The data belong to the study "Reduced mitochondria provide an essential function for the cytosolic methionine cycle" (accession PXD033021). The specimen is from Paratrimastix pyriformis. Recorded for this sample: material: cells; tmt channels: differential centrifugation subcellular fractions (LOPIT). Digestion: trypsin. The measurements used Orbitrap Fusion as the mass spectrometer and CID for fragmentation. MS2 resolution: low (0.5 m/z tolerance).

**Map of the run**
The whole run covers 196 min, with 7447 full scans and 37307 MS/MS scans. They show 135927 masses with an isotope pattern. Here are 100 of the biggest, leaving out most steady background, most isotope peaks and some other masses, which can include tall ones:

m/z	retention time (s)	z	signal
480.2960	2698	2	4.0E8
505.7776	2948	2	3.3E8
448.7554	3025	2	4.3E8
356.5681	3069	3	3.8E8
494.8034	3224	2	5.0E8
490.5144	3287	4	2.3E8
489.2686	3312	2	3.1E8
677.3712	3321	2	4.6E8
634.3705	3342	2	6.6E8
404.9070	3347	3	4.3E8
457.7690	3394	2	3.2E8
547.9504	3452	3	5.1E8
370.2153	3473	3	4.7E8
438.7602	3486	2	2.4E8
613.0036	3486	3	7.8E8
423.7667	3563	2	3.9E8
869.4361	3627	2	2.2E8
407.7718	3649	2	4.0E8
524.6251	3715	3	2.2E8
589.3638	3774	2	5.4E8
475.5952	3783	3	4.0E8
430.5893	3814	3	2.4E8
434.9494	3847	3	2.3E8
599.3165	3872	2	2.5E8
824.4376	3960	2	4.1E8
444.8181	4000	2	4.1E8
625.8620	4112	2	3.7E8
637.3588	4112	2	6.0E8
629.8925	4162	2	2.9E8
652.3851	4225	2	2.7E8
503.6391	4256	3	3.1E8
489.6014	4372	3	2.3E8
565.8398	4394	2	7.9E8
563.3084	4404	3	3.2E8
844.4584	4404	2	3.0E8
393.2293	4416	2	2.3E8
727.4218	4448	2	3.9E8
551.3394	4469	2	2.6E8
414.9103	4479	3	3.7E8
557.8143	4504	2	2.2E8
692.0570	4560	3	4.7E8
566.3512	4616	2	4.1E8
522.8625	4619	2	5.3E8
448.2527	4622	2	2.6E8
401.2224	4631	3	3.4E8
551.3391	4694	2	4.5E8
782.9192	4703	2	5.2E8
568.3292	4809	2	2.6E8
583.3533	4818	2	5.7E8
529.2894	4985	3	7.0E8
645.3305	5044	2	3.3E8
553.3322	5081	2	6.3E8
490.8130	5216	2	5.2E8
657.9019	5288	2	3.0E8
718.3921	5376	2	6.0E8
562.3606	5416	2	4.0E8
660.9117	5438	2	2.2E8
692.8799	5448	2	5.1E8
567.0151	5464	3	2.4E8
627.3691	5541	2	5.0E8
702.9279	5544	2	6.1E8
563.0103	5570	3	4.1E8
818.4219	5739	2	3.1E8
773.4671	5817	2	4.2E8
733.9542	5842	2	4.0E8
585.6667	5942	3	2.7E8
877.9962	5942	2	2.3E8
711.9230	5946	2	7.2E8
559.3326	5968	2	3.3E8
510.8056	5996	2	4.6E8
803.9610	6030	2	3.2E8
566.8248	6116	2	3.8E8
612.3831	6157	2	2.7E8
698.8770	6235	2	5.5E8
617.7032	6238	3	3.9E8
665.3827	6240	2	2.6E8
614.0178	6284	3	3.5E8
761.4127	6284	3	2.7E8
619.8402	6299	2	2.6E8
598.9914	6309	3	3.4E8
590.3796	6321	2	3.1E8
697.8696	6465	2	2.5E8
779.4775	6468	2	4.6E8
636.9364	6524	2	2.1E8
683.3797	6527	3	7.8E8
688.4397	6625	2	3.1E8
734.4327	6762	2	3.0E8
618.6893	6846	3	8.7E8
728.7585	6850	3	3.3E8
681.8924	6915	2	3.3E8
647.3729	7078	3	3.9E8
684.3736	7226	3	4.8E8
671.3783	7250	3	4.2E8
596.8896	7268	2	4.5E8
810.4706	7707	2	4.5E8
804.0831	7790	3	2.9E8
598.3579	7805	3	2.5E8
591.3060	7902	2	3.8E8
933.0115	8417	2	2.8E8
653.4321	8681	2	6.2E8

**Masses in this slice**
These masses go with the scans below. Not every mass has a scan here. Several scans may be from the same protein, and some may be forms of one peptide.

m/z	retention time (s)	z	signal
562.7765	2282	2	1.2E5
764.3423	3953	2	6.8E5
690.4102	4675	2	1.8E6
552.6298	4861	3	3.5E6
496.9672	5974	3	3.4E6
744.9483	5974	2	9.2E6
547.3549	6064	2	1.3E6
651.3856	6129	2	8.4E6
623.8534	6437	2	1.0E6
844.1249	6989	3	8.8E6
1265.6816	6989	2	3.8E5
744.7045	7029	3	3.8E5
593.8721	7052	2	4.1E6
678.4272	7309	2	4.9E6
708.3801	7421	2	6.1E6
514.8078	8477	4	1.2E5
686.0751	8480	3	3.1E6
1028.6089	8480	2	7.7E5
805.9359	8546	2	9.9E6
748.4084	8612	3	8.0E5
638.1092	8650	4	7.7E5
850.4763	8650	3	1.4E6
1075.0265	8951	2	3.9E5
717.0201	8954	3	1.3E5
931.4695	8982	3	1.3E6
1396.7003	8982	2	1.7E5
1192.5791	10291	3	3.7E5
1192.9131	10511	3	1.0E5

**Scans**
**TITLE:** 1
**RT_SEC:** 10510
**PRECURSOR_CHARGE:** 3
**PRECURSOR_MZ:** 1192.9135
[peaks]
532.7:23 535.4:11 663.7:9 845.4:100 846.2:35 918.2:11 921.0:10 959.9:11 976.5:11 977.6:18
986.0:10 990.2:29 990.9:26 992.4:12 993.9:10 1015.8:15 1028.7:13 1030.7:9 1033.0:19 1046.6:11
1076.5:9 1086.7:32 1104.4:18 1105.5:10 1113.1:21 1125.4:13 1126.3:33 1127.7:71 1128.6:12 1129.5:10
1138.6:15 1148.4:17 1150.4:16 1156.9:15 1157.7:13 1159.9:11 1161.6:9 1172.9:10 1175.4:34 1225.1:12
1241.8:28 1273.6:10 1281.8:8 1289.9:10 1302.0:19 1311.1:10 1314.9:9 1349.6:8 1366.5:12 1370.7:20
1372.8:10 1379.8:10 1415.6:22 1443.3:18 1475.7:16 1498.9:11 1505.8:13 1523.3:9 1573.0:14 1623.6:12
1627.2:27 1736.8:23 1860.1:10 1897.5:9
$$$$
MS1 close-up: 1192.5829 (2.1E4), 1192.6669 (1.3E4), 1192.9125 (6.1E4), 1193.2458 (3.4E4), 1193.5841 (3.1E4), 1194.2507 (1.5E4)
ID: [+229.1629]-FYSTVSN[+0.9840]GVC[+57.0215]EYVNEILENPGQPSEPLFR picked at isotope +1
Conf.: 80%
Other candidates: [+229.1629]-FYSTVSNGVC[+57.0215]EYVN[+0.9840]EILENPGQPSEPLFR picked at isotope +1, 10%
Peak labels, taking the likeliest candidate:
| m/z | ion |
|---|---|
| 845.4 | y7 |
| 1030.7 | y9 |
| 1086.7 | b8 |
| 1127.7 | y10 |
| 1128.6 | y10 iso1 |
| 1225.1 | b19++ |
| 1241.8 | y11 |
| 1273.6 | b20++ |
| 1366.5 | b22++ or y24-H2O++ |
| 1370.7 | y12 |
| 1475.7 | y26++ |
| 1736.8 | b13 |

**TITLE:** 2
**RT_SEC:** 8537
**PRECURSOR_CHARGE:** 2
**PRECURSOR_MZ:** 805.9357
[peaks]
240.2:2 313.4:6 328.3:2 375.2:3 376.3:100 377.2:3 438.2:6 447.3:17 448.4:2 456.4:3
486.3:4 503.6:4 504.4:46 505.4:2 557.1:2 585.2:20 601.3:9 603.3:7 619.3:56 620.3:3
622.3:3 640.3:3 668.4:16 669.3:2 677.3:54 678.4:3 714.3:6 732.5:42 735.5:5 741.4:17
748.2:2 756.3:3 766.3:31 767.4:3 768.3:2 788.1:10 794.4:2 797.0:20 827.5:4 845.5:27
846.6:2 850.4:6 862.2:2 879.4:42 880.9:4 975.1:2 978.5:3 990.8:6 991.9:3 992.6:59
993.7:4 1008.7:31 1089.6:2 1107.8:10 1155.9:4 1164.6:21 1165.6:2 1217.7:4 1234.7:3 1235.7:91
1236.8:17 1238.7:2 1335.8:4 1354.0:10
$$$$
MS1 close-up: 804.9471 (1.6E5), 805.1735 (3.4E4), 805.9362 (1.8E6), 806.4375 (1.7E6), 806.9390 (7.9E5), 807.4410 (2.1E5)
ID: [+42.0106]-SQPTFYLLDGAK[+229.1629]
Conf.: 99%
Other candidates: none
Peak labels:
| m/z | ion |
|---|---|
| 240.2 | b2-H2O |
| 376.3 | y1 |
| 377.2 | y1 iso1 |
| 438.2 | b4-H2O |
| 447.3 | y2 |
| 448.4 | y2 iso1 |
| 456.4 | b4 |
| 486.3 | y3-H2O |
| 504.4 | y3 |
| 505.4 | y3 iso1 |
| 585.2 | b5-H2O |
| 601.3 | y4-H2O |
| 603.3 | b5 |
| 619.3 | y4 |
| 620.3 | y4 iso1 |
| 668.4 | y10-H2O++ |
| 677.3 | y10++ |
| 714.3 | y5-H2O |
| 732.5 | y5 |
| 741.4 | y11++ |
| 766.3 | b6 |
| 767.4 | b6 iso1 |
| 797.0 | prec-H2O++ |
| 827.5 | y6-H2O |
| 845.5 | y6 |
| 846.6 | y6 iso1 |
| 879.4 | b7 |
| 990.8 | y7-H2O |
| 991.9 | y7-H2O iso1 |
| 992.6 | b8 |
| 993.7 | b8 iso1 |
| 1008.7 | y7 |
| 1089.6 | b9-H2O |
| 1107.8 | b9 |
| 1155.9 | y8 |
| 1164.6 | b10 |
| 1165.6 | b10 iso1 |
| 1217.7 | b11-H2O |
| 1235.7 | b11 |
| 1236.8 | b11 iso1 |
| 1238.7 | y9-H2O |
| 1335.8 | y10-H2O |
| 1354.0 | y10 |

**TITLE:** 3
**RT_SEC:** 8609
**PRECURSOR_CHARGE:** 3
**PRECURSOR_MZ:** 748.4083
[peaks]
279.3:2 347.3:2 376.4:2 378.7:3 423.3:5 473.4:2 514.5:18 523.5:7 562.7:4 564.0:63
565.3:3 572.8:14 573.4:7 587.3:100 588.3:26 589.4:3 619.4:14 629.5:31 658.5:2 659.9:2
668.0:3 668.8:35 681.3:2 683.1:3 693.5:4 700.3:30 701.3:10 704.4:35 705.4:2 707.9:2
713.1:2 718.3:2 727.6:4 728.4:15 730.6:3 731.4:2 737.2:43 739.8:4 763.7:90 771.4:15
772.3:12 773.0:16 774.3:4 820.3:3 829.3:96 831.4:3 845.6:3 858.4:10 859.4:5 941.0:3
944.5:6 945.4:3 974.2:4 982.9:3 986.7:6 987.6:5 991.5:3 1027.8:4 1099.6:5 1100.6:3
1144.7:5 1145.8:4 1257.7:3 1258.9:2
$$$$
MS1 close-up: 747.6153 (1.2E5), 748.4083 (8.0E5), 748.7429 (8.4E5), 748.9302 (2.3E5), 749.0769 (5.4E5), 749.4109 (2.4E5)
ID: [+229.1629]-GSVATEAVTVLQSALPEADR
Conf.: 99%
Other candidates: none
Peak labels:
| m/z | ion |
|---|---|
| 473.4 | b3 |
| 564.0 | b10-H2O++ |
| 572.8 | b10++ |
| 587.3 | y5 |
| 588.3 | y5 iso1 |
| 629.5 | b11++ |
| 693.5 | b12++ |
| 700.3 | y6 |
| 701.3 | y6 iso1 |
| 728.4 | b13-H2O++ or b13-NH3++ |
| 737.2 | b13++ |
| 763.7 | b14-H2O++ |
| 771.4 | y7 |
| 829.3 | b15++ |
| 858.4 | y8 |
| 859.4 | y8 iso1 |
| 944.5 | b8 |
| 945.4 | b8 iso1 |
| 1099.6 | y10 |
| 1100.6 | y10 iso1 |
| 1144.7 | b10 |
| 1145.8 | b10 iso1 |
| 1257.7 | b11 |
| 1258.9 | b11 iso1 |

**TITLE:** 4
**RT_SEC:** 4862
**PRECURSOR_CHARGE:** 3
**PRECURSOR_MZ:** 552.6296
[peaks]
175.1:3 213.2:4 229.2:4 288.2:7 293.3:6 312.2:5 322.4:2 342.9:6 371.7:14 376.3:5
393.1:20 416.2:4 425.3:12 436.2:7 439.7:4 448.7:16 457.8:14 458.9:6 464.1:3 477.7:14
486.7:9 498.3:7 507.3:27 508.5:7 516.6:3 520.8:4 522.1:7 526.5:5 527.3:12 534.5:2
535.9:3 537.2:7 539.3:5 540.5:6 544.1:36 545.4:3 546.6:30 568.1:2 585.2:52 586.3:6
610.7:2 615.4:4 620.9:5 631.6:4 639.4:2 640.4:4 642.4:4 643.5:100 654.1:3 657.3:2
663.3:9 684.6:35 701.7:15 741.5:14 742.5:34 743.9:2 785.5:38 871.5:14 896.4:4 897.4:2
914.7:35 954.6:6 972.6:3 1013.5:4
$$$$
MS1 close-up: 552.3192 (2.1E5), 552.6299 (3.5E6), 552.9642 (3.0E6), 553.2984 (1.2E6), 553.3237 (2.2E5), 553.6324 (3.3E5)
ID: [+229.1629]-ADAGVVETVC[+57.0215]HLR
Conf.: 99%
Other candidates: none
Peak labels:
| m/z | ion |
|---|---|
| 175.1 | y1 |
| 288.2 | y2 |
| 371.7 | b6++ or y9+++ |
| 393.1 | y6++ |
| 416.2 | b2 |
| 425.3 | y3 |
| 448.7 | y7-H2O++ |
| 457.8 | y7++ |
| 477.7 | b8-H2O++ |
| 486.7 | b8++ |
| 507.3 | y8++ |
| 527.3 | b9-H2O++ or b4-NH3 |
| 544.1 | b4 |
| 546.6 | prec-H2O+++ |
| 585.2 | y4 or y10++ |
| 620.9 | y11++ |
| 643.5 | b5 |
| 684.6 | y5 |
| 741.5 | b12++ |
| 742.5 | b6 |
| 785.5 | y6 |
| 871.5 | b7 |
| 914.7 | y7 |
| 972.6 | b8 |
| 1013.5 | y8 |

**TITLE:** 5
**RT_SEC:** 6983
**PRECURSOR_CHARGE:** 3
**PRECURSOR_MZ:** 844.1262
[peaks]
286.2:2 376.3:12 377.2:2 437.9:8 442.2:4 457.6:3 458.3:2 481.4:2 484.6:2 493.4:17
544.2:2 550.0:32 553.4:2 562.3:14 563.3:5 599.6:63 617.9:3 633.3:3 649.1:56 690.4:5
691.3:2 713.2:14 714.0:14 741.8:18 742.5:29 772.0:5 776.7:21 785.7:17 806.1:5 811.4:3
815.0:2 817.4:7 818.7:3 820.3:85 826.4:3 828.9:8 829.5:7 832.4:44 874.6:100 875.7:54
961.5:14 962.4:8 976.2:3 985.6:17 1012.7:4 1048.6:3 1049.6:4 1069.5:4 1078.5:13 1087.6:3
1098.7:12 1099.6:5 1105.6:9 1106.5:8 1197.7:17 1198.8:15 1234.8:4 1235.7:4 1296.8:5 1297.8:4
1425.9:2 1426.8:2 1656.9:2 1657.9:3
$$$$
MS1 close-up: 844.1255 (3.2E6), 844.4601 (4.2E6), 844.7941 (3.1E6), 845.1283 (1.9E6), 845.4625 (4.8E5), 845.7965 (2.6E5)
ID: [+229.1629]-VTASDNPALVVEGSSPSGAWK[+229.1629]
Conf.: 99%
Other candidates: none
Peak labels:
| m/z | ion |
|---|---|
| 376.3 | y1 |
| 377.2 | y1 iso1 |
| 437.9 | y6++ |
| 481.4 | y7++ |
| 493.4 | b8++ |
| 550.0 | b9++ |
| 553.4 | y9++ |
| 562.3 | y2 |
| 563.3 | y2 iso1 |
| 599.6 | b10++ |
| 617.9 | y10++ |
| 649.1 | b11++ |
| 690.4 | y4 |
| 691.3 | y4 iso1 |
| 713.2 | b12++ |
| 741.8 | b13++ |
| 776.7 | b14-H2O++ |
| 785.7 | b14++ |
| 817.4 | b6 |
| 820.3 | b15-H2O++ |
| 874.6 | y6 |
| 875.7 | y6 iso1 |
| 961.5 | y7 |
| 962.4 | y7 iso1 |
| 976.2 | b19-H2O++ |
| 985.6 | b8 |
| 1048.6 | y8 |
| 1078.5 | b20++ |
| 1087.6 | y9-H2O |
| 1098.7 | b9 |
| 1099.6 | b9 iso1 |
| 1105.6 | y9 |
| 1106.5 | y9 iso1 |
| 1197.7 | b10 |
| 1198.8 | b10 iso1 |
| 1234.8 | y10 |
| 1296.8 | b11 |
| 1297.8 | b11 iso1 |
| 1425.9 | b12 |
| 1426.8 | b12 iso1 |
| 1656.9 | b15 |

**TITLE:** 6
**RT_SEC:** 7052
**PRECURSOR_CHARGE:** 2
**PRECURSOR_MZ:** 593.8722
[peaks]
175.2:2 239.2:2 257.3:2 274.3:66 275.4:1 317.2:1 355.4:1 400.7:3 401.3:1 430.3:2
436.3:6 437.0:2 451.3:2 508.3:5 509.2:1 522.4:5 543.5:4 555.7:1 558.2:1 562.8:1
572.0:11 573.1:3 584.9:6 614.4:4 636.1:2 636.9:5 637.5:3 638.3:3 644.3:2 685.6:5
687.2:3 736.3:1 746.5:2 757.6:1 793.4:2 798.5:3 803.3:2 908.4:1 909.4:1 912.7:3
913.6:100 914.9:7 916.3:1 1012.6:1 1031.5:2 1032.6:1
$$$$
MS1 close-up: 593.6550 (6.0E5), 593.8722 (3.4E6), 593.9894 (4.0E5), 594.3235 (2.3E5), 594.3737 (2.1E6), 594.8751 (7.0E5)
ID: [+229.1629]-SLLAALDVR
Conf.: 99%
Other candidates: none
Peak labels:
| m/z | ion |
|---|---|
| 175.2 | y1 |
| 274.3 | y2 |
| 543.5 | b3 |
| 584.9 | prec-H2O++ |
| 614.4 | b4 |
| 644.3 | y6 |
| 685.6 | b5 |
| 798.5 | b6 |
| 913.6 | b7 |

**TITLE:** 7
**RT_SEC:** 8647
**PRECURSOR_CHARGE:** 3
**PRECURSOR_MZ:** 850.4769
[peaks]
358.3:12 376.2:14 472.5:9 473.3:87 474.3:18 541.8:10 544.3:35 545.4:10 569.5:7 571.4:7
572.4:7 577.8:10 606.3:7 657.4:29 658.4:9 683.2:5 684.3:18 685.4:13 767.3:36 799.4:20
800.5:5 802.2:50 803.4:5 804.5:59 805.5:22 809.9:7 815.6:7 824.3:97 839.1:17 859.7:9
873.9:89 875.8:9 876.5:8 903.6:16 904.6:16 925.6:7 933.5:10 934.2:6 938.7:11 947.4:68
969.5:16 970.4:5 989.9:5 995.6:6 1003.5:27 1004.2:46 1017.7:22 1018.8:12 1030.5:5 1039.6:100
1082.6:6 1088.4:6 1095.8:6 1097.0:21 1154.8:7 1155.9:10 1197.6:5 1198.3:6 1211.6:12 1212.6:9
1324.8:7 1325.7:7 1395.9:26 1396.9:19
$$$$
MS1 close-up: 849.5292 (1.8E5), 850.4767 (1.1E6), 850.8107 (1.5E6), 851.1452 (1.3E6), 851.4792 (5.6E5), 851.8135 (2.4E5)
ID: [+229.1629]-QPNDDGLLELAHNVFLAPK[+229.1629]
Conf.: 99%
Other candidates: none
Peak labels:
| m/z | ion |
|---|---|
| 358.3 | b1 or y1-H2O |
| 376.2 | y1 |
| 473.3 | y2 |
| 474.3 | y2 iso1 |
| 541.8 | b8++ |
| 544.3 | y3 |
| 545.4 | y3 iso1 |
| 577.8 | y8++ |
| 606.3 | b9++ |
| 657.4 | y4 |
| 658.4 | y4 iso1 |
| 684.3 | b4 |
| 767.3 | b12++ |
| 799.4 | b5 |
| 800.5 | b5 iso1 |
| 804.5 | y5 |
| 805.5 | y5 iso1 |
| 824.3 | b13++ |
| 873.9 | b14++ |
| 875.8 | y14++ |
| 903.6 | y6 |
| 933.5 | y15++ |
| 947.4 | b15++ |
| 969.5 | b7 |
| 970.4 | b7 iso1 |
| 1003.5 | b16++ |
| 1017.7 | y7 |
| 1018.8 | y7 iso1 |
| 1082.6 | b8 |
| 1097.0 | y18++ |
| 1154.8 | y8 |
| 1211.6 | b9 |
| 1212.6 | b9 iso1 |
| 1324.8 | b10 |
| 1325.7 | b10 iso1 |
| 1395.9 | b11 |
| 1396.9 | b11 iso1 |

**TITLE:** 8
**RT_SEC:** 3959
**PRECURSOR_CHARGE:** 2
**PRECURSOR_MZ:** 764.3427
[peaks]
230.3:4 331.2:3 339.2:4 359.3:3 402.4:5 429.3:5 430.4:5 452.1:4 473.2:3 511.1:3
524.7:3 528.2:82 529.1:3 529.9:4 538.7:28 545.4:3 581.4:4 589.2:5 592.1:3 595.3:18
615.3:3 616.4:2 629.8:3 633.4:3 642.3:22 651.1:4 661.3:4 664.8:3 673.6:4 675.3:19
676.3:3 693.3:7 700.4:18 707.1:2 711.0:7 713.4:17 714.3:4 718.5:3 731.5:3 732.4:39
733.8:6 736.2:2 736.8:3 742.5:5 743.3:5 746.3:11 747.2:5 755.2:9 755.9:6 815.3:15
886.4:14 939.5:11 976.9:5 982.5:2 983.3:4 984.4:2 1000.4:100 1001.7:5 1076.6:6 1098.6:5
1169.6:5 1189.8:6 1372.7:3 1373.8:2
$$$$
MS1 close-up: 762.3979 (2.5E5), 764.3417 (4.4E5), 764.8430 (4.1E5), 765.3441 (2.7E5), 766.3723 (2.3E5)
ID: [+229.1629]-EAPDAPEHLC[+57.0215]C[+57.0215]
Conf.: 99%
Other candidates: none
Peak labels:
| m/z | ion |
|---|---|
| 331.2 | a1 |
| 339.2 | y2 |
| 359.3 | b1 |
| 402.4 | a2 |
| 430.4 | b2 |
| 452.1 | y3 |
| 538.7 | b8++ |
| 589.2 | y4 |
| 595.3 | b9++ |
| 642.3 | b4 |
| 675.3 | b10++ |
| 700.4 | y5-H2O |
| 713.4 | b5 |
| 714.3 | b5 iso1 |
| 755.2 | prec-H2O++ |
| 815.3 | y6 |
| 886.4 | y7 |
| 939.5 | b7 |
| 1076.6 | b8 |
| 1169.6 | y10 |

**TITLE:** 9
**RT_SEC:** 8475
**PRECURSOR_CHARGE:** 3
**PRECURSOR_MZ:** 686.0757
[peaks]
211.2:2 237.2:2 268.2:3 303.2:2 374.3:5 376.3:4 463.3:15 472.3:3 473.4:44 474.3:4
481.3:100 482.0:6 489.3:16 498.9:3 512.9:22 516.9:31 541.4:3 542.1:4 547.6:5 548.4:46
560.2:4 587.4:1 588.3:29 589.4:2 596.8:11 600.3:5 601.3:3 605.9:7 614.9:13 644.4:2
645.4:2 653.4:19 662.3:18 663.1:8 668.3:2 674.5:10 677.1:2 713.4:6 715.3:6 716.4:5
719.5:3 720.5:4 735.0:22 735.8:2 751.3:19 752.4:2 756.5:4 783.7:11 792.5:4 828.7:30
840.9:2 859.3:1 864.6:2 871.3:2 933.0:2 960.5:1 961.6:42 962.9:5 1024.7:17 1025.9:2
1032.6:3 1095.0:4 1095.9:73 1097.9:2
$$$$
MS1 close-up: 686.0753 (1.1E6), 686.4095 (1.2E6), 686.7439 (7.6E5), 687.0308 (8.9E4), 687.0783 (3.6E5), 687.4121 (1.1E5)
ID: [+229.1629]-GVTLLDPVAPLYDPK[+229.1629]
Conf.: 99%
Other candidates: none
Peak labels:
| m/z | ion |
|---|---|
| 237.2 | y2++ |
| 463.3 | b7++ |
| 473.4 | y2 |
| 474.3 | y2 iso1 |
| 481.3 | y6++ |
| 512.9 | b8++ |
| 516.9 | y7++ |
| 548.4 | b9++ |
| 588.3 | y3 |
| 589.4 | y3 iso1 |
| 596.8 | b10++ |
| 600.3 | b4 |
| 614.9 | y9++ |
| 653.4 | b11++ |
| 713.4 | b5 |
| 735.0 | b12++ |
| 751.3 | y4 |
| 752.4 | y4 iso1 |
| 783.7 | b13-H2O++ |
| 792.5 | b13++ |
| 828.7 | b6 |
| 864.6 | y5 |
| 961.6 | y6 |
| 1024.7 | b8 |
| 1025.9 | b8 iso1 |
| 1032.6 | y7 |
| 1095.9 | b9 |

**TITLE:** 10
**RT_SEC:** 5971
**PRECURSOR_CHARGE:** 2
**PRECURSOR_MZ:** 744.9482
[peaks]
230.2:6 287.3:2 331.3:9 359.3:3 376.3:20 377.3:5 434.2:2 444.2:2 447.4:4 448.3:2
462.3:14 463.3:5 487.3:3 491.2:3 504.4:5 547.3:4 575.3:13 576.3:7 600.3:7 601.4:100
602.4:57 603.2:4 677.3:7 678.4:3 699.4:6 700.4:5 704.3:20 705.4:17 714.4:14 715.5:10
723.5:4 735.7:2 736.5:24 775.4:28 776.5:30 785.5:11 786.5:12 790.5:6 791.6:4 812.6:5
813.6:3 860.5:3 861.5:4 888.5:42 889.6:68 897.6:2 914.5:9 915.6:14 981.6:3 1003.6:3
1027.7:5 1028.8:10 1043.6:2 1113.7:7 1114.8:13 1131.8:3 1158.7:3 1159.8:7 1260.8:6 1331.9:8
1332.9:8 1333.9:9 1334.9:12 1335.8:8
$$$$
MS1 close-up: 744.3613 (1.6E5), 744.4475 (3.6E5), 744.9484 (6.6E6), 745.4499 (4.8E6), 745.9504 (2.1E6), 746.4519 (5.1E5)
ID: [+229.1629]-TMIEALPGAK[+229.1629]
Conf.: 99%
Other candidates: none
Peak labels:
| m/z | ion |
|---|---|
| 331.3 | b1 |
| 359.3 | y1-NH3 |
| 376.3 | y1 |
| 377.3 | y1 iso1 |
| 434.2 | a2 |
| 444.2 | b2-H2O |
| 447.4 | y2 |
| 462.3 | b2 |
| 463.3 | b2 iso1 |
| 487.3 | y3-NH3 |
| 504.4 | y3 |
| 547.3 | a3 |
| 575.3 | b3 |
| 601.4 | y4 |
| 704.3 | b4 |
| 714.4 | y5 |
| 775.4 | b5 |
| 785.5 | y6 |
| 860.5 | a6 |
| 888.5 | b6 |
| 897.6 | y7-NH3 |
| 914.5 | y7 |
| 1027.7 | y8 |
| 1113.7 | b9 |
| 1158.7 | y9 |

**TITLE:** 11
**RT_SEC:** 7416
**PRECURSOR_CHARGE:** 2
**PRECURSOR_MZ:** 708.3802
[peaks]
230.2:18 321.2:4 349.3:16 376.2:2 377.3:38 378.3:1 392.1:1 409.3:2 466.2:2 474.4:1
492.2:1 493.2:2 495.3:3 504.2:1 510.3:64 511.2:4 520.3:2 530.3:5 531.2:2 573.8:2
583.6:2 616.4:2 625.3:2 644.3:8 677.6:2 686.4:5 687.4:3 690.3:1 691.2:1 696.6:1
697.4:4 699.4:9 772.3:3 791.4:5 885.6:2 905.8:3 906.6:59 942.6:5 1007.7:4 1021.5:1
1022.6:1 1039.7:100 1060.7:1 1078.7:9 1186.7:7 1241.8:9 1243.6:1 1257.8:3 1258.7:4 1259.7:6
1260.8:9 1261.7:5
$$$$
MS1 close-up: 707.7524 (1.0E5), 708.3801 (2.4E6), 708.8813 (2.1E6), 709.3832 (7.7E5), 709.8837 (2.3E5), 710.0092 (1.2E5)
ID: [+229.1629]-FPGLFDTAYR
Conf.: 99%
Other candidates: none
Peak labels:
| m/z | ion |
|---|---|
| 321.2 | y2-NH3 |
| 349.3 | a1 |
| 377.3 | b1 |
| 378.3 | b1 iso1 |
| 409.3 | y3 |
| 474.4 | b2 |
| 510.3 | y4 |
| 511.2 | y4 iso1 |
| 520.3 | y9++ |
| 625.3 | y5 |
| 644.3 | b4 |
| 699.4 | prec-H2O++ |
| 772.3 | y6 |
| 791.4 | b5 |
| 906.6 | b6 |
| 942.6 | y8 |
| 1007.7 | b7 |
| 1039.7 | y9 |
| 1060.7 | b8-H2O |
| 1078.7 | b8 |
| 1241.8 | b9 |

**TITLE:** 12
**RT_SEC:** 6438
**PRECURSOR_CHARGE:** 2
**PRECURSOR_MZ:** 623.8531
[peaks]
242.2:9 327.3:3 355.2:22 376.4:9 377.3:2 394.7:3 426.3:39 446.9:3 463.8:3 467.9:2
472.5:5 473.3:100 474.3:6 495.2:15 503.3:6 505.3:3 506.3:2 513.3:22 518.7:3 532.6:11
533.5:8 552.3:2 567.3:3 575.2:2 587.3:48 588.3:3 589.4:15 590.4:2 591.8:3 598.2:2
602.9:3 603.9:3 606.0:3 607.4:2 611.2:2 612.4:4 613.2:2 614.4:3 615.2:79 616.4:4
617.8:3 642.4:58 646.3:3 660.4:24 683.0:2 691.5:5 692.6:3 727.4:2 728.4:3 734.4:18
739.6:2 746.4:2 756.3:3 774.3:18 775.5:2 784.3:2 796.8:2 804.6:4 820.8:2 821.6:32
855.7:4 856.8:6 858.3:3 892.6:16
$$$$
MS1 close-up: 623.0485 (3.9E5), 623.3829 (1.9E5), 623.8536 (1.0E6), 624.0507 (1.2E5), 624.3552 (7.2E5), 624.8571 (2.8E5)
ID: [+42.0106]-AQIASFNPK[+229.1629]
Conf.: 99%
Other candidates: none
Peak labels:
| m/z | ion |
|---|---|
| 242.2 | b2 |
| 327.3 | a3 |
| 355.2 | b3 |
| 376.4 | y1 |
| 377.3 | y1 iso1 |
| 426.3 | b4 |
| 473.3 | y2 |
| 474.3 | y2 iso1 |
| 495.2 | b5-H2O |
| 513.3 | b5 |
| 587.3 | y3 |
| 588.3 | y3 iso1 |
| 615.2 | prec-H2O++ |
| 642.4 | b6-H2O |
| 660.4 | b6 |
| 734.4 | y4 |
| 774.3 | b7 |
| 775.5 | b7 iso1 |
| 821.6 | y5 |
| 892.6 | y6 |

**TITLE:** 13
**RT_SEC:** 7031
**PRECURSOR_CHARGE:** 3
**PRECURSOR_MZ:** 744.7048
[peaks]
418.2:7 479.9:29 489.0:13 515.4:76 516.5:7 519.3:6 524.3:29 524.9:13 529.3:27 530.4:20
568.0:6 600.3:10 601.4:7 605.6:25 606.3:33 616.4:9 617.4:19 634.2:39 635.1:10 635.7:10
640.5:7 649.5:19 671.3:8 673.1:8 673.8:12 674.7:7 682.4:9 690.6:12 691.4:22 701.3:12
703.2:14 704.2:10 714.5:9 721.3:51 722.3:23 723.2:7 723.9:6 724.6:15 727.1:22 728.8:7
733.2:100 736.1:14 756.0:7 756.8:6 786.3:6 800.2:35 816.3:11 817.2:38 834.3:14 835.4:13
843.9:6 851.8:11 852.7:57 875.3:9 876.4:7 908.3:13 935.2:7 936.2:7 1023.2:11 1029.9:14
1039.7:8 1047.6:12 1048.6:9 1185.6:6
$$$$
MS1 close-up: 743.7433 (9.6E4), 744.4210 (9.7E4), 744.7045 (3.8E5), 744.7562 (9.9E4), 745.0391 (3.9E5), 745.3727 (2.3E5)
ID: [+229.1629]-FQEIQTAYSTLSDTNER
Conf.: 99%
Other candidates: none
Peak labels:
| m/z | ion |
|---|---|
| 418.2 | y3 |
| 519.3 | y4 |
| 606.3 | a3 |
| 634.2 | y5 or b3 |
| 640.5 | b9-H2O++ |
| 649.5 | b9++ |
| 703.2 | y6-H2O |
| 721.3 | y6 |
| 722.3 | y6 iso1 |
| 800.2 | y14++ or b12++ |
| 816.3 | y7-H2O |
| 834.3 | y7 |
| 875.3 | b5 |
| 908.3 | b14++ |
| 1029.9 | b16++ |
| 1047.6 | b7 |
| 1048.6 | b7 iso1 |
| 1185.6 | y10 |

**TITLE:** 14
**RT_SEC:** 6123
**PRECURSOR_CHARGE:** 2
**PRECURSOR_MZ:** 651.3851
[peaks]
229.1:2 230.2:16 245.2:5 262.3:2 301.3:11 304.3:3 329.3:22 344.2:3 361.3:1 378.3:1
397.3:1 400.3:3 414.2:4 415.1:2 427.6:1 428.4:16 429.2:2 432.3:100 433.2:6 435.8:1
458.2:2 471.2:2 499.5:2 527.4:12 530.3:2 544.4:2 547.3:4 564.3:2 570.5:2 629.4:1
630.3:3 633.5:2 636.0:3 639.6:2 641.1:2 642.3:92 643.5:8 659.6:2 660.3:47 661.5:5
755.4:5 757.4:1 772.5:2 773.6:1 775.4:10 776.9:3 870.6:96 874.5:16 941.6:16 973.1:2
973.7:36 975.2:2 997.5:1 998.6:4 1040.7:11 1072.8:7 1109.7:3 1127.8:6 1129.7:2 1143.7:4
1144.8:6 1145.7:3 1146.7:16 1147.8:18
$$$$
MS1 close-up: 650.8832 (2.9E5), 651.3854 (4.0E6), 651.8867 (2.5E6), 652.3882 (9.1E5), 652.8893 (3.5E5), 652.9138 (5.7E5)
ID: [+229.1629]-VVVDLDAVSR
Conf.: 99%
Other candidates: none
Peak labels:
| m/z | ion |
|---|---|
| 245.2 | y2-NH3 |
| 301.3 | a1 |
| 329.3 | b1 |
| 344.2 | y3-NH3 |
| 400.3 | a2 |
| 414.2 | y4-H2O |
| 428.4 | b2 |
| 429.2 | b2 iso1 |
| 432.3 | y4 |
| 433.2 | y4 iso1 |
| 527.4 | b3 |
| 547.3 | y5 |
| 660.3 | y6 |
| 661.5 | y6 iso1 |
| 755.4 | b5 |
| 775.4 | y7 |
| 870.6 | b6 |
| 874.5 | y8 |
| 941.6 | b7 |
| 973.7 | y9 |
| 1040.7 | b8 |
| 1109.7 | b9-H2O |
| 1127.8 | b9 |

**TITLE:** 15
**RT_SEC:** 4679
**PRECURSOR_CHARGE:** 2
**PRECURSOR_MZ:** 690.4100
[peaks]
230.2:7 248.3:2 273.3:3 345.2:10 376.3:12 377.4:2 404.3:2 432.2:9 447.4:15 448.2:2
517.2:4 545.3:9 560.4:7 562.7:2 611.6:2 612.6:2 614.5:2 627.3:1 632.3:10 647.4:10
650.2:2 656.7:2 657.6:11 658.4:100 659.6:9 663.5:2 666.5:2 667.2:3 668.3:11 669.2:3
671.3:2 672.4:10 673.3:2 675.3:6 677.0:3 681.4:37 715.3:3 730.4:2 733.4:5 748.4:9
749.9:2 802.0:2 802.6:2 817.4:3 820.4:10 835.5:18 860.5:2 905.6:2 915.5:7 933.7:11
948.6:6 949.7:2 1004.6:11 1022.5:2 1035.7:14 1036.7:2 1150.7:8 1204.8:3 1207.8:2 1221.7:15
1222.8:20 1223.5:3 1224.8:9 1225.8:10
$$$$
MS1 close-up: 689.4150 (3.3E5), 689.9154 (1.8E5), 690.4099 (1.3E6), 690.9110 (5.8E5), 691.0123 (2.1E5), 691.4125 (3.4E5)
ID: [+229.1629]-DSLSTSIAK[+229.1629]
Conf.: 99%
Other candidates: none
Peak labels:
| m/z | ion |
|---|---|
| 345.2 | b1 |
| 376.3 | y1 |
| 377.4 | y1 iso1 |
| 404.3 | a2 |
| 432.2 | b2 |
| 447.4 | y2 |
| 448.2 | y2 iso1 |
| 517.2 | a3 |
| 545.3 | b3 |
| 560.4 | y3 |
| 632.3 | b4 |
| 647.4 | y4 |
| 681.4 | prec-H2O++ |
| 715.3 | b5-H2O |
| 733.4 | b5 |
| 748.4 | y5 |
| 817.4 | y6-H2O |
| 820.4 | b6 |
| 835.5 | y6 |
| 915.5 | b7-H2O |
| 948.6 | y7 |
| 949.7 | y7 iso1 |
| 1004.6 | b8 |
| 1035.7 | y8 |
| 1036.7 | y8 iso1 |

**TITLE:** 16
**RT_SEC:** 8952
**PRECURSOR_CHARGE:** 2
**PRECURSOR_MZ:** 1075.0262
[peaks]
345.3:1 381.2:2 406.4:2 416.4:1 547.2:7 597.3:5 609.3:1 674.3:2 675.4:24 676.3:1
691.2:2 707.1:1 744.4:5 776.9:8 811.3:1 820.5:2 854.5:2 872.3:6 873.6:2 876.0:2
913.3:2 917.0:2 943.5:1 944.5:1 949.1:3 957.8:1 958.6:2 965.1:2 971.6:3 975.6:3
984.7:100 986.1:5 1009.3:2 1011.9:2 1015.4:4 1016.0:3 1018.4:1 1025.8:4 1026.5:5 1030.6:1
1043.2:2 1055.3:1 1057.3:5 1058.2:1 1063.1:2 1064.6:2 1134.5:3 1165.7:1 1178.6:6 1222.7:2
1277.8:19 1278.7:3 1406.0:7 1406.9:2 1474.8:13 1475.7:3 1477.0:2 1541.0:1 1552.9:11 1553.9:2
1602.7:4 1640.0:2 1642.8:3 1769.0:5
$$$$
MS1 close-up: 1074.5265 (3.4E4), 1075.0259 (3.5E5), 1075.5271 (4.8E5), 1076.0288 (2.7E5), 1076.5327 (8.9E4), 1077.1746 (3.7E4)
ID: [+229.1629]-GFLQPNEYVQFSEQAY
Conf.: 99%
Other candidates: none
Peak labels:
| m/z | ion |
|---|---|
| 406.4 | a2 |
| 547.2 | b3 |
| 597.3 | y5 |
| 675.4 | b4 |
| 676.3 | b4 iso1 |
| 744.4 | y6 |
| 872.3 | y7 |
| 971.6 | y8 |
| 984.7 | b15++ |
| 1015.4 | b7 |
| 1134.5 | y9 |
| 1178.6 | b8 |
| 1277.8 | b9 |
| 1278.7 | b9 iso1 |
| 1406.0 | b10 |
| 1406.9 | b10 iso1 |
| 1474.8 | y12 |
| 1475.7 | y12 iso1 |
| 1552.9 | b11 |
| 1553.9 | b11 iso1 |
| 1602.7 | y13 |
| 1769.0 | b13 |

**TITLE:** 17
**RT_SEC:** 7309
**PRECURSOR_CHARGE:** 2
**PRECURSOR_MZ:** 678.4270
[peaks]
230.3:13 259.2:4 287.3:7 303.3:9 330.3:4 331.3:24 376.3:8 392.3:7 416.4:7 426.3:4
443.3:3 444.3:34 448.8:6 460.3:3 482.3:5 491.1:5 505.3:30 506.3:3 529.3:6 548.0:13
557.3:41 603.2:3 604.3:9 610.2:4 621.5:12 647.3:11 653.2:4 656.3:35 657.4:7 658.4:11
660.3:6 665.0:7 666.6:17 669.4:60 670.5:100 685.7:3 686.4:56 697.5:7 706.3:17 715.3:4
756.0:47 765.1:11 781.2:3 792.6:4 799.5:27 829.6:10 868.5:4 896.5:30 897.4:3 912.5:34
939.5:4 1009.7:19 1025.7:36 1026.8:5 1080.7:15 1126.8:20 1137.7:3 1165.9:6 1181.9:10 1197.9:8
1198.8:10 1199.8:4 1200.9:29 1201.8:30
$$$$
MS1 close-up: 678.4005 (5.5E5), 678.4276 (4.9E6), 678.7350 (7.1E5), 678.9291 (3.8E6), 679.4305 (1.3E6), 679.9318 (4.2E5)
ID: [+229.1629]-TLLEPLLATR
Conf.: 99%
Other candidates: none
Peak labels:
| m/z | ion |
|---|---|
| 259.2 | y2-NH3 |
| 287.3 | y5++ |
| 303.3 | a1 |
| 330.3 | y3-NH3 |
| 331.3 | b1 |
| 416.4 | a2 |
| 426.3 | b2-H2O |
| 443.3 | y4-NH3 |
| 444.3 | b2 |
| 460.3 | y4 |
| 529.3 | a3 |
| 557.3 | b3 |
| 658.4 | a4 |
| 669.4 | prec-H2O++ |
| 670.5 | y6 |
| 686.4 | b4 |
| 799.5 | y7 |
| 896.5 | b6 |
| 897.4 | b6 iso1 |
| 912.5 | y8 |
| 1009.7 | b7 |
| 1025.7 | y9 |
| 1026.8 | y9 iso1 |
| 1080.7 | b8 |
| 1181.9 | b9 |

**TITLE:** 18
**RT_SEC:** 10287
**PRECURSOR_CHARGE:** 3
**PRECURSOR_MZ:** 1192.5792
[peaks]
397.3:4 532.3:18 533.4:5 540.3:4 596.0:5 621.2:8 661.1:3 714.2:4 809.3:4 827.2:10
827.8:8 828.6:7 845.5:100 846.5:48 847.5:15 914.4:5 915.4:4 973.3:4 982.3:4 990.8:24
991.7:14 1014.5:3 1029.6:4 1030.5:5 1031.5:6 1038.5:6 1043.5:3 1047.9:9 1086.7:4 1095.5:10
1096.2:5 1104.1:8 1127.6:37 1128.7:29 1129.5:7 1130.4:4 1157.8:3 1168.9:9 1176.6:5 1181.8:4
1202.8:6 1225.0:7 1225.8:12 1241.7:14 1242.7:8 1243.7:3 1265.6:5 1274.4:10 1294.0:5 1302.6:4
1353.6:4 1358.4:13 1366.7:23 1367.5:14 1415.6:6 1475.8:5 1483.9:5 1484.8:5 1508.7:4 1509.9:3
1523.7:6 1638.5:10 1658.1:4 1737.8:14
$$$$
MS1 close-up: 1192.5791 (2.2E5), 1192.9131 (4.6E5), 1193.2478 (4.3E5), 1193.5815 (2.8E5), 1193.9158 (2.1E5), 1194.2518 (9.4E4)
ID: [+229.1629]-FYSTVSN[+0.9840]GVC[+57.0215]EYVNEILENPGQPSEPLFR
Conf.: 80%
Other candidates: none
Peak labels:
| m/z | ion |
|---|---|
| 532.3 | y4 |
| 533.4 | y4 iso1 |
| 540.3 | b2 |
| 621.2 | y11++ |
| 845.5 | y7 |
| 846.5 | y7 iso1 |
| 914.4 | b6 |
| 990.8 | b15++ |
| 1029.6 | b7 |
| 1030.5 | y9 |
| 1086.7 | b8 |
| 1127.6 | y10 |
| 1128.7 | y10 iso1 |
| 1225.0 | b19++ |
| 1241.7 | y11 |
| 1242.7 | y11 iso1 |
| 1274.4 | y22++ |
| 1353.6 | y12-NH3 |
| 1483.9 | y13 |
| 1484.8 | y13 iso1 |

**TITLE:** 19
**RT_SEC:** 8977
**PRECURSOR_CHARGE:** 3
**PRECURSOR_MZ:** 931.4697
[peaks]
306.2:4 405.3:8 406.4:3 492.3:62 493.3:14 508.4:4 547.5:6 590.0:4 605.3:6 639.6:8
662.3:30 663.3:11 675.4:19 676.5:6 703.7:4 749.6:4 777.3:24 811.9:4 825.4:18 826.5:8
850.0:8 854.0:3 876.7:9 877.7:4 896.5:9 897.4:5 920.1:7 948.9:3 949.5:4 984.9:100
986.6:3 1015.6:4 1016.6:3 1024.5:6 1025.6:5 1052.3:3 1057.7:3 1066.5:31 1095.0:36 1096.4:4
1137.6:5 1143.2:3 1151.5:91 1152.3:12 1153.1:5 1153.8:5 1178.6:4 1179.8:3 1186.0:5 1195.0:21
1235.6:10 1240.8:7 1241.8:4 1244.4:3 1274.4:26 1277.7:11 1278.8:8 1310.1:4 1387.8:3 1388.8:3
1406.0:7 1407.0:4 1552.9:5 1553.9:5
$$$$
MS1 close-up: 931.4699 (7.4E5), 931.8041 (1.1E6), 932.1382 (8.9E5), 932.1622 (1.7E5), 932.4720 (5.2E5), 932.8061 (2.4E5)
Against scan 16, this peptide measures about 643.35 Da heavier. The peaks in common include that scan's b3, b4, b7, b8, b9, b11 and b15++.
ID: [+229.1629]-GFLQPNEYVQFSEQAYGISVMR
Conf.: 99%
Other candidates: none
Peak labels:
| m/z | ion |
|---|---|
| 306.2 | y2 |
| 405.3 | y3 |
| 492.3 | y4 |
| 493.3 | y4 iso1 |
| 547.5 | b3 |
| 605.3 | y5 |
| 639.6 | b9++ |
| 662.3 | y6 |
| 663.3 | y6 iso1 |
| 675.4 | b4 |
| 676.5 | b4 iso1 |
| 777.3 | b11++ |
| 825.4 | y7 |
| 826.5 | y7 iso1 |
| 896.5 | y8 |
| 897.4 | y8 iso1 |
| 948.9 | b14++ |
| 984.9 | b15++ |
| 1015.6 | b7 |
| 1024.5 | y9 |
| 1066.5 | b16++ |
| 1095.0 | b17++ |
| 1151.5 | b18++ |
| 1178.6 | b8 |
| 1179.8 | b8 iso1 |
| 1195.0 | b19++ |
| 1235.6 | b20-H2O++ or b20-NH3++ |
| 1277.7 | b9 |
| 1278.8 | b9 iso1 |
| 1552.9 | b11 |
| 1553.9 | b11 iso1 |

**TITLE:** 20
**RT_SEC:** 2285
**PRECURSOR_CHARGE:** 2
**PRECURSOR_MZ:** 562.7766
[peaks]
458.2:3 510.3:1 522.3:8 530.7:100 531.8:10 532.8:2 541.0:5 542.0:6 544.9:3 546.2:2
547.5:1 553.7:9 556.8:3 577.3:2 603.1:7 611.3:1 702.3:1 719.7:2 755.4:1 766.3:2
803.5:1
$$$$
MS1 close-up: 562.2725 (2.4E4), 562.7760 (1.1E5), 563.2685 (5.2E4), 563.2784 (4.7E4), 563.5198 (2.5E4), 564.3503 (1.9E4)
ID: [+229.1629]-EEDVTM[+15.9949]R
Conf.: 90%
Other candidates: none
Peak labels:
| m/z | ion |
|---|---|
| 522.3 | y4 |
| 553.7 | prec-H2O++ |
| 603.1 | b3 |

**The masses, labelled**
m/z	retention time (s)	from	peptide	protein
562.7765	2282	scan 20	[+229.1629]-EEDVTM[+15.9949]R	DNA polymerase phi (A0ABQ8UJM9)
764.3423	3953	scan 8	[+229.1629]-EAPDAPEHLC[+57.0215]C[+57.0215]	N-acetyl-D-glucosamine kinase (A0ABQ8UMP5)
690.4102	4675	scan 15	[+229.1629]-DSLSTSIAK[+229.1629]	Hect e3 ubiquitin (A0ABQ8UT78)
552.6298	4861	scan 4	[+229.1629]-ADAGVVETVC[+57.0215]HLR	N-acetyl-D-glucosamine kinase (A0ABQ8UMP5)
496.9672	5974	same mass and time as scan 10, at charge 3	[+229.1629]-TMIEALPGAK[+229.1629]	F/Y-rich N-terminus family protein (A0ABQ8UIT3)
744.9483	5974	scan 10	[+229.1629]-TMIEALPGAK[+229.1629]	F/Y-rich N-terminus family protein (A0ABQ8UIT3)
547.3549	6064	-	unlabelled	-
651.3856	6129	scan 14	[+229.1629]-VVVDLDAVSR	DNA polymerase phi (A0ABQ8UJM9)
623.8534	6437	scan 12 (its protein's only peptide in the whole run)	[+42.0106]-AQIASFNPK[+229.1629]	D-alanine--D-alanine ligase (A0ABQ8US99) (rests on one peptide)
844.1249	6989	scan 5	[+229.1629]-VTASDNPALVVEGSSPSGAWK[+229.1629]	F/Y-rich N-terminus family protein (A0ABQ8UIT3)
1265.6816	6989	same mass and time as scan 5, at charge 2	[+229.1629]-VTASDNPALVVEGSSPSGAWK[+229.1629]	F/Y-rich N-terminus family protein (A0ABQ8UIT3)
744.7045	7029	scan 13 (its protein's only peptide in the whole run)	[+229.1629]-FQEIQTAYSTLSDTNER	DnaJ subfamily C member 21 (A0ABQ8UIN9) (rests on one peptide)
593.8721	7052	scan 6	[+229.1629]-SLLAALDVR	N-acetyl-D-glucosamine kinase (A0ABQ8UMP5)
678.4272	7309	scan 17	[+229.1629]-TLLEPLLATR	DNA polymerase phi (A0ABQ8UJM9)
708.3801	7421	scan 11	[+229.1629]-FPGLFDTAYR	Adaptor protein complex 4 (AP-4) (A0ABQ8UIF9)
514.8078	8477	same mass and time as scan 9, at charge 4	[+229.1629]-GVTLLDPVAPLYDPK[+229.1629]	N-acetyl-D-glucosamine kinase (A0ABQ8UMP5)
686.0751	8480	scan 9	[+229.1629]-GVTLLDPVAPLYDPK[+229.1629]	N-acetyl-D-glucosamine kinase (A0ABQ8UMP5)
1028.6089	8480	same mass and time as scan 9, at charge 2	[+229.1629]-GVTLLDPVAPLYDPK[+229.1629]	N-acetyl-D-glucosamine kinase (A0ABQ8UMP5)
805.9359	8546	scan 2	[+42.0106]-SQPTFYLLDGAK[+229.1629]	F/Y-rich N-terminus family protein (A0ABQ8UIT3)
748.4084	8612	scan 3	[+229.1629]-GSVATEAVTVLQSALPEADR	DNA polymerase phi (A0ABQ8UJM9)
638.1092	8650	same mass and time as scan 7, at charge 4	[+229.1629]-QPNDDGLLELAHNVFLAPK[+229.1629]	Adaptor protein complex 4 (AP-4) (A0ABQ8UIF9)
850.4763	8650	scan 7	[+229.1629]-QPNDDGLLELAHNVFLAPK[+229.1629]	Adaptor protein complex 4 (AP-4) (A0ABQ8UIF9)
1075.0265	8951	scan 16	[+229.1629]-GFLQPNEYVQFSEQAY	Hect e3 ubiquitin (A0ABQ8UT78)
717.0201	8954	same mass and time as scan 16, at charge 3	[+229.1629]-GFLQPNEYVQFSEQAY	Hect e3 ubiquitin (A0ABQ8UT78)
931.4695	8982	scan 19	[+229.1629]-GFLQPNEYVQFSEQAYGISVMR	Hect e3 ubiquitin (A0ABQ8UT78)
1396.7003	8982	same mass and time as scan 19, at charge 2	[+229.1629]-GFLQPNEYVQFSEQAYGISVMR	Hect e3 ubiquitin (A0ABQ8UT78)
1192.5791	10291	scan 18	[+229.1629]-FYSTVSN[+0.9840]GVC[+57.0215]EYVNEILENPGQPSEPLFR (uncertain)	F/Y-rich N-terminus family protein (A0ABQ8UIT3), if the peptide is right
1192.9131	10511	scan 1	[+229.1629]-FYSTVSN[+0.9840]GVC[+57.0215]EYVNEILENPGQPSEPLFR picked at isotope +1 (uncertain)	F/Y-rich N-terminus family protein (A0ABQ8UIT3)

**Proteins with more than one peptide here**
- Scans 1, 2, 5 and 10: 4 peptides of F/Y-rich N-terminus family protein (PAPYR_6236, A0ABQ8UIT3). These scans cover residues 2-13, 125-134 and 274-323 of its 757 residues. Scan 18 may belong here too.
- Scans 3, 14, 17 and 20: 4 peptides of DNA polymerase phi (PAPYR_5822, A0ABQ8UJM9). These scans cover residues 392-398, 1041-1050, 1142-1151 and 1159-1178 of its 1411 residues.
- Scans 4, 6, 8 and 9: 4 peptides of N-acetyl-D-glucosamine kinase (PAPYR_4135, A0ABQ8UMP5). These scans cover residues 433-445, 844-854, 874-888 and 1082-1090 of its 1728 residues.
- Scans 7 and 11: 2 peptides of Adaptor protein complex 4 (AP-4) (PAPYR_6180, A0ABQ8UIF9). These scans cover residues 318-327 and 558-576 of its 799 residues.
- Scans 15, 16 and 19: 3 peptides of Hect e3 ubiquitin (PAPYR_3196, A0ABQ8UT78). These scans cover residues 132-153 and 568-576 of its 632 residues.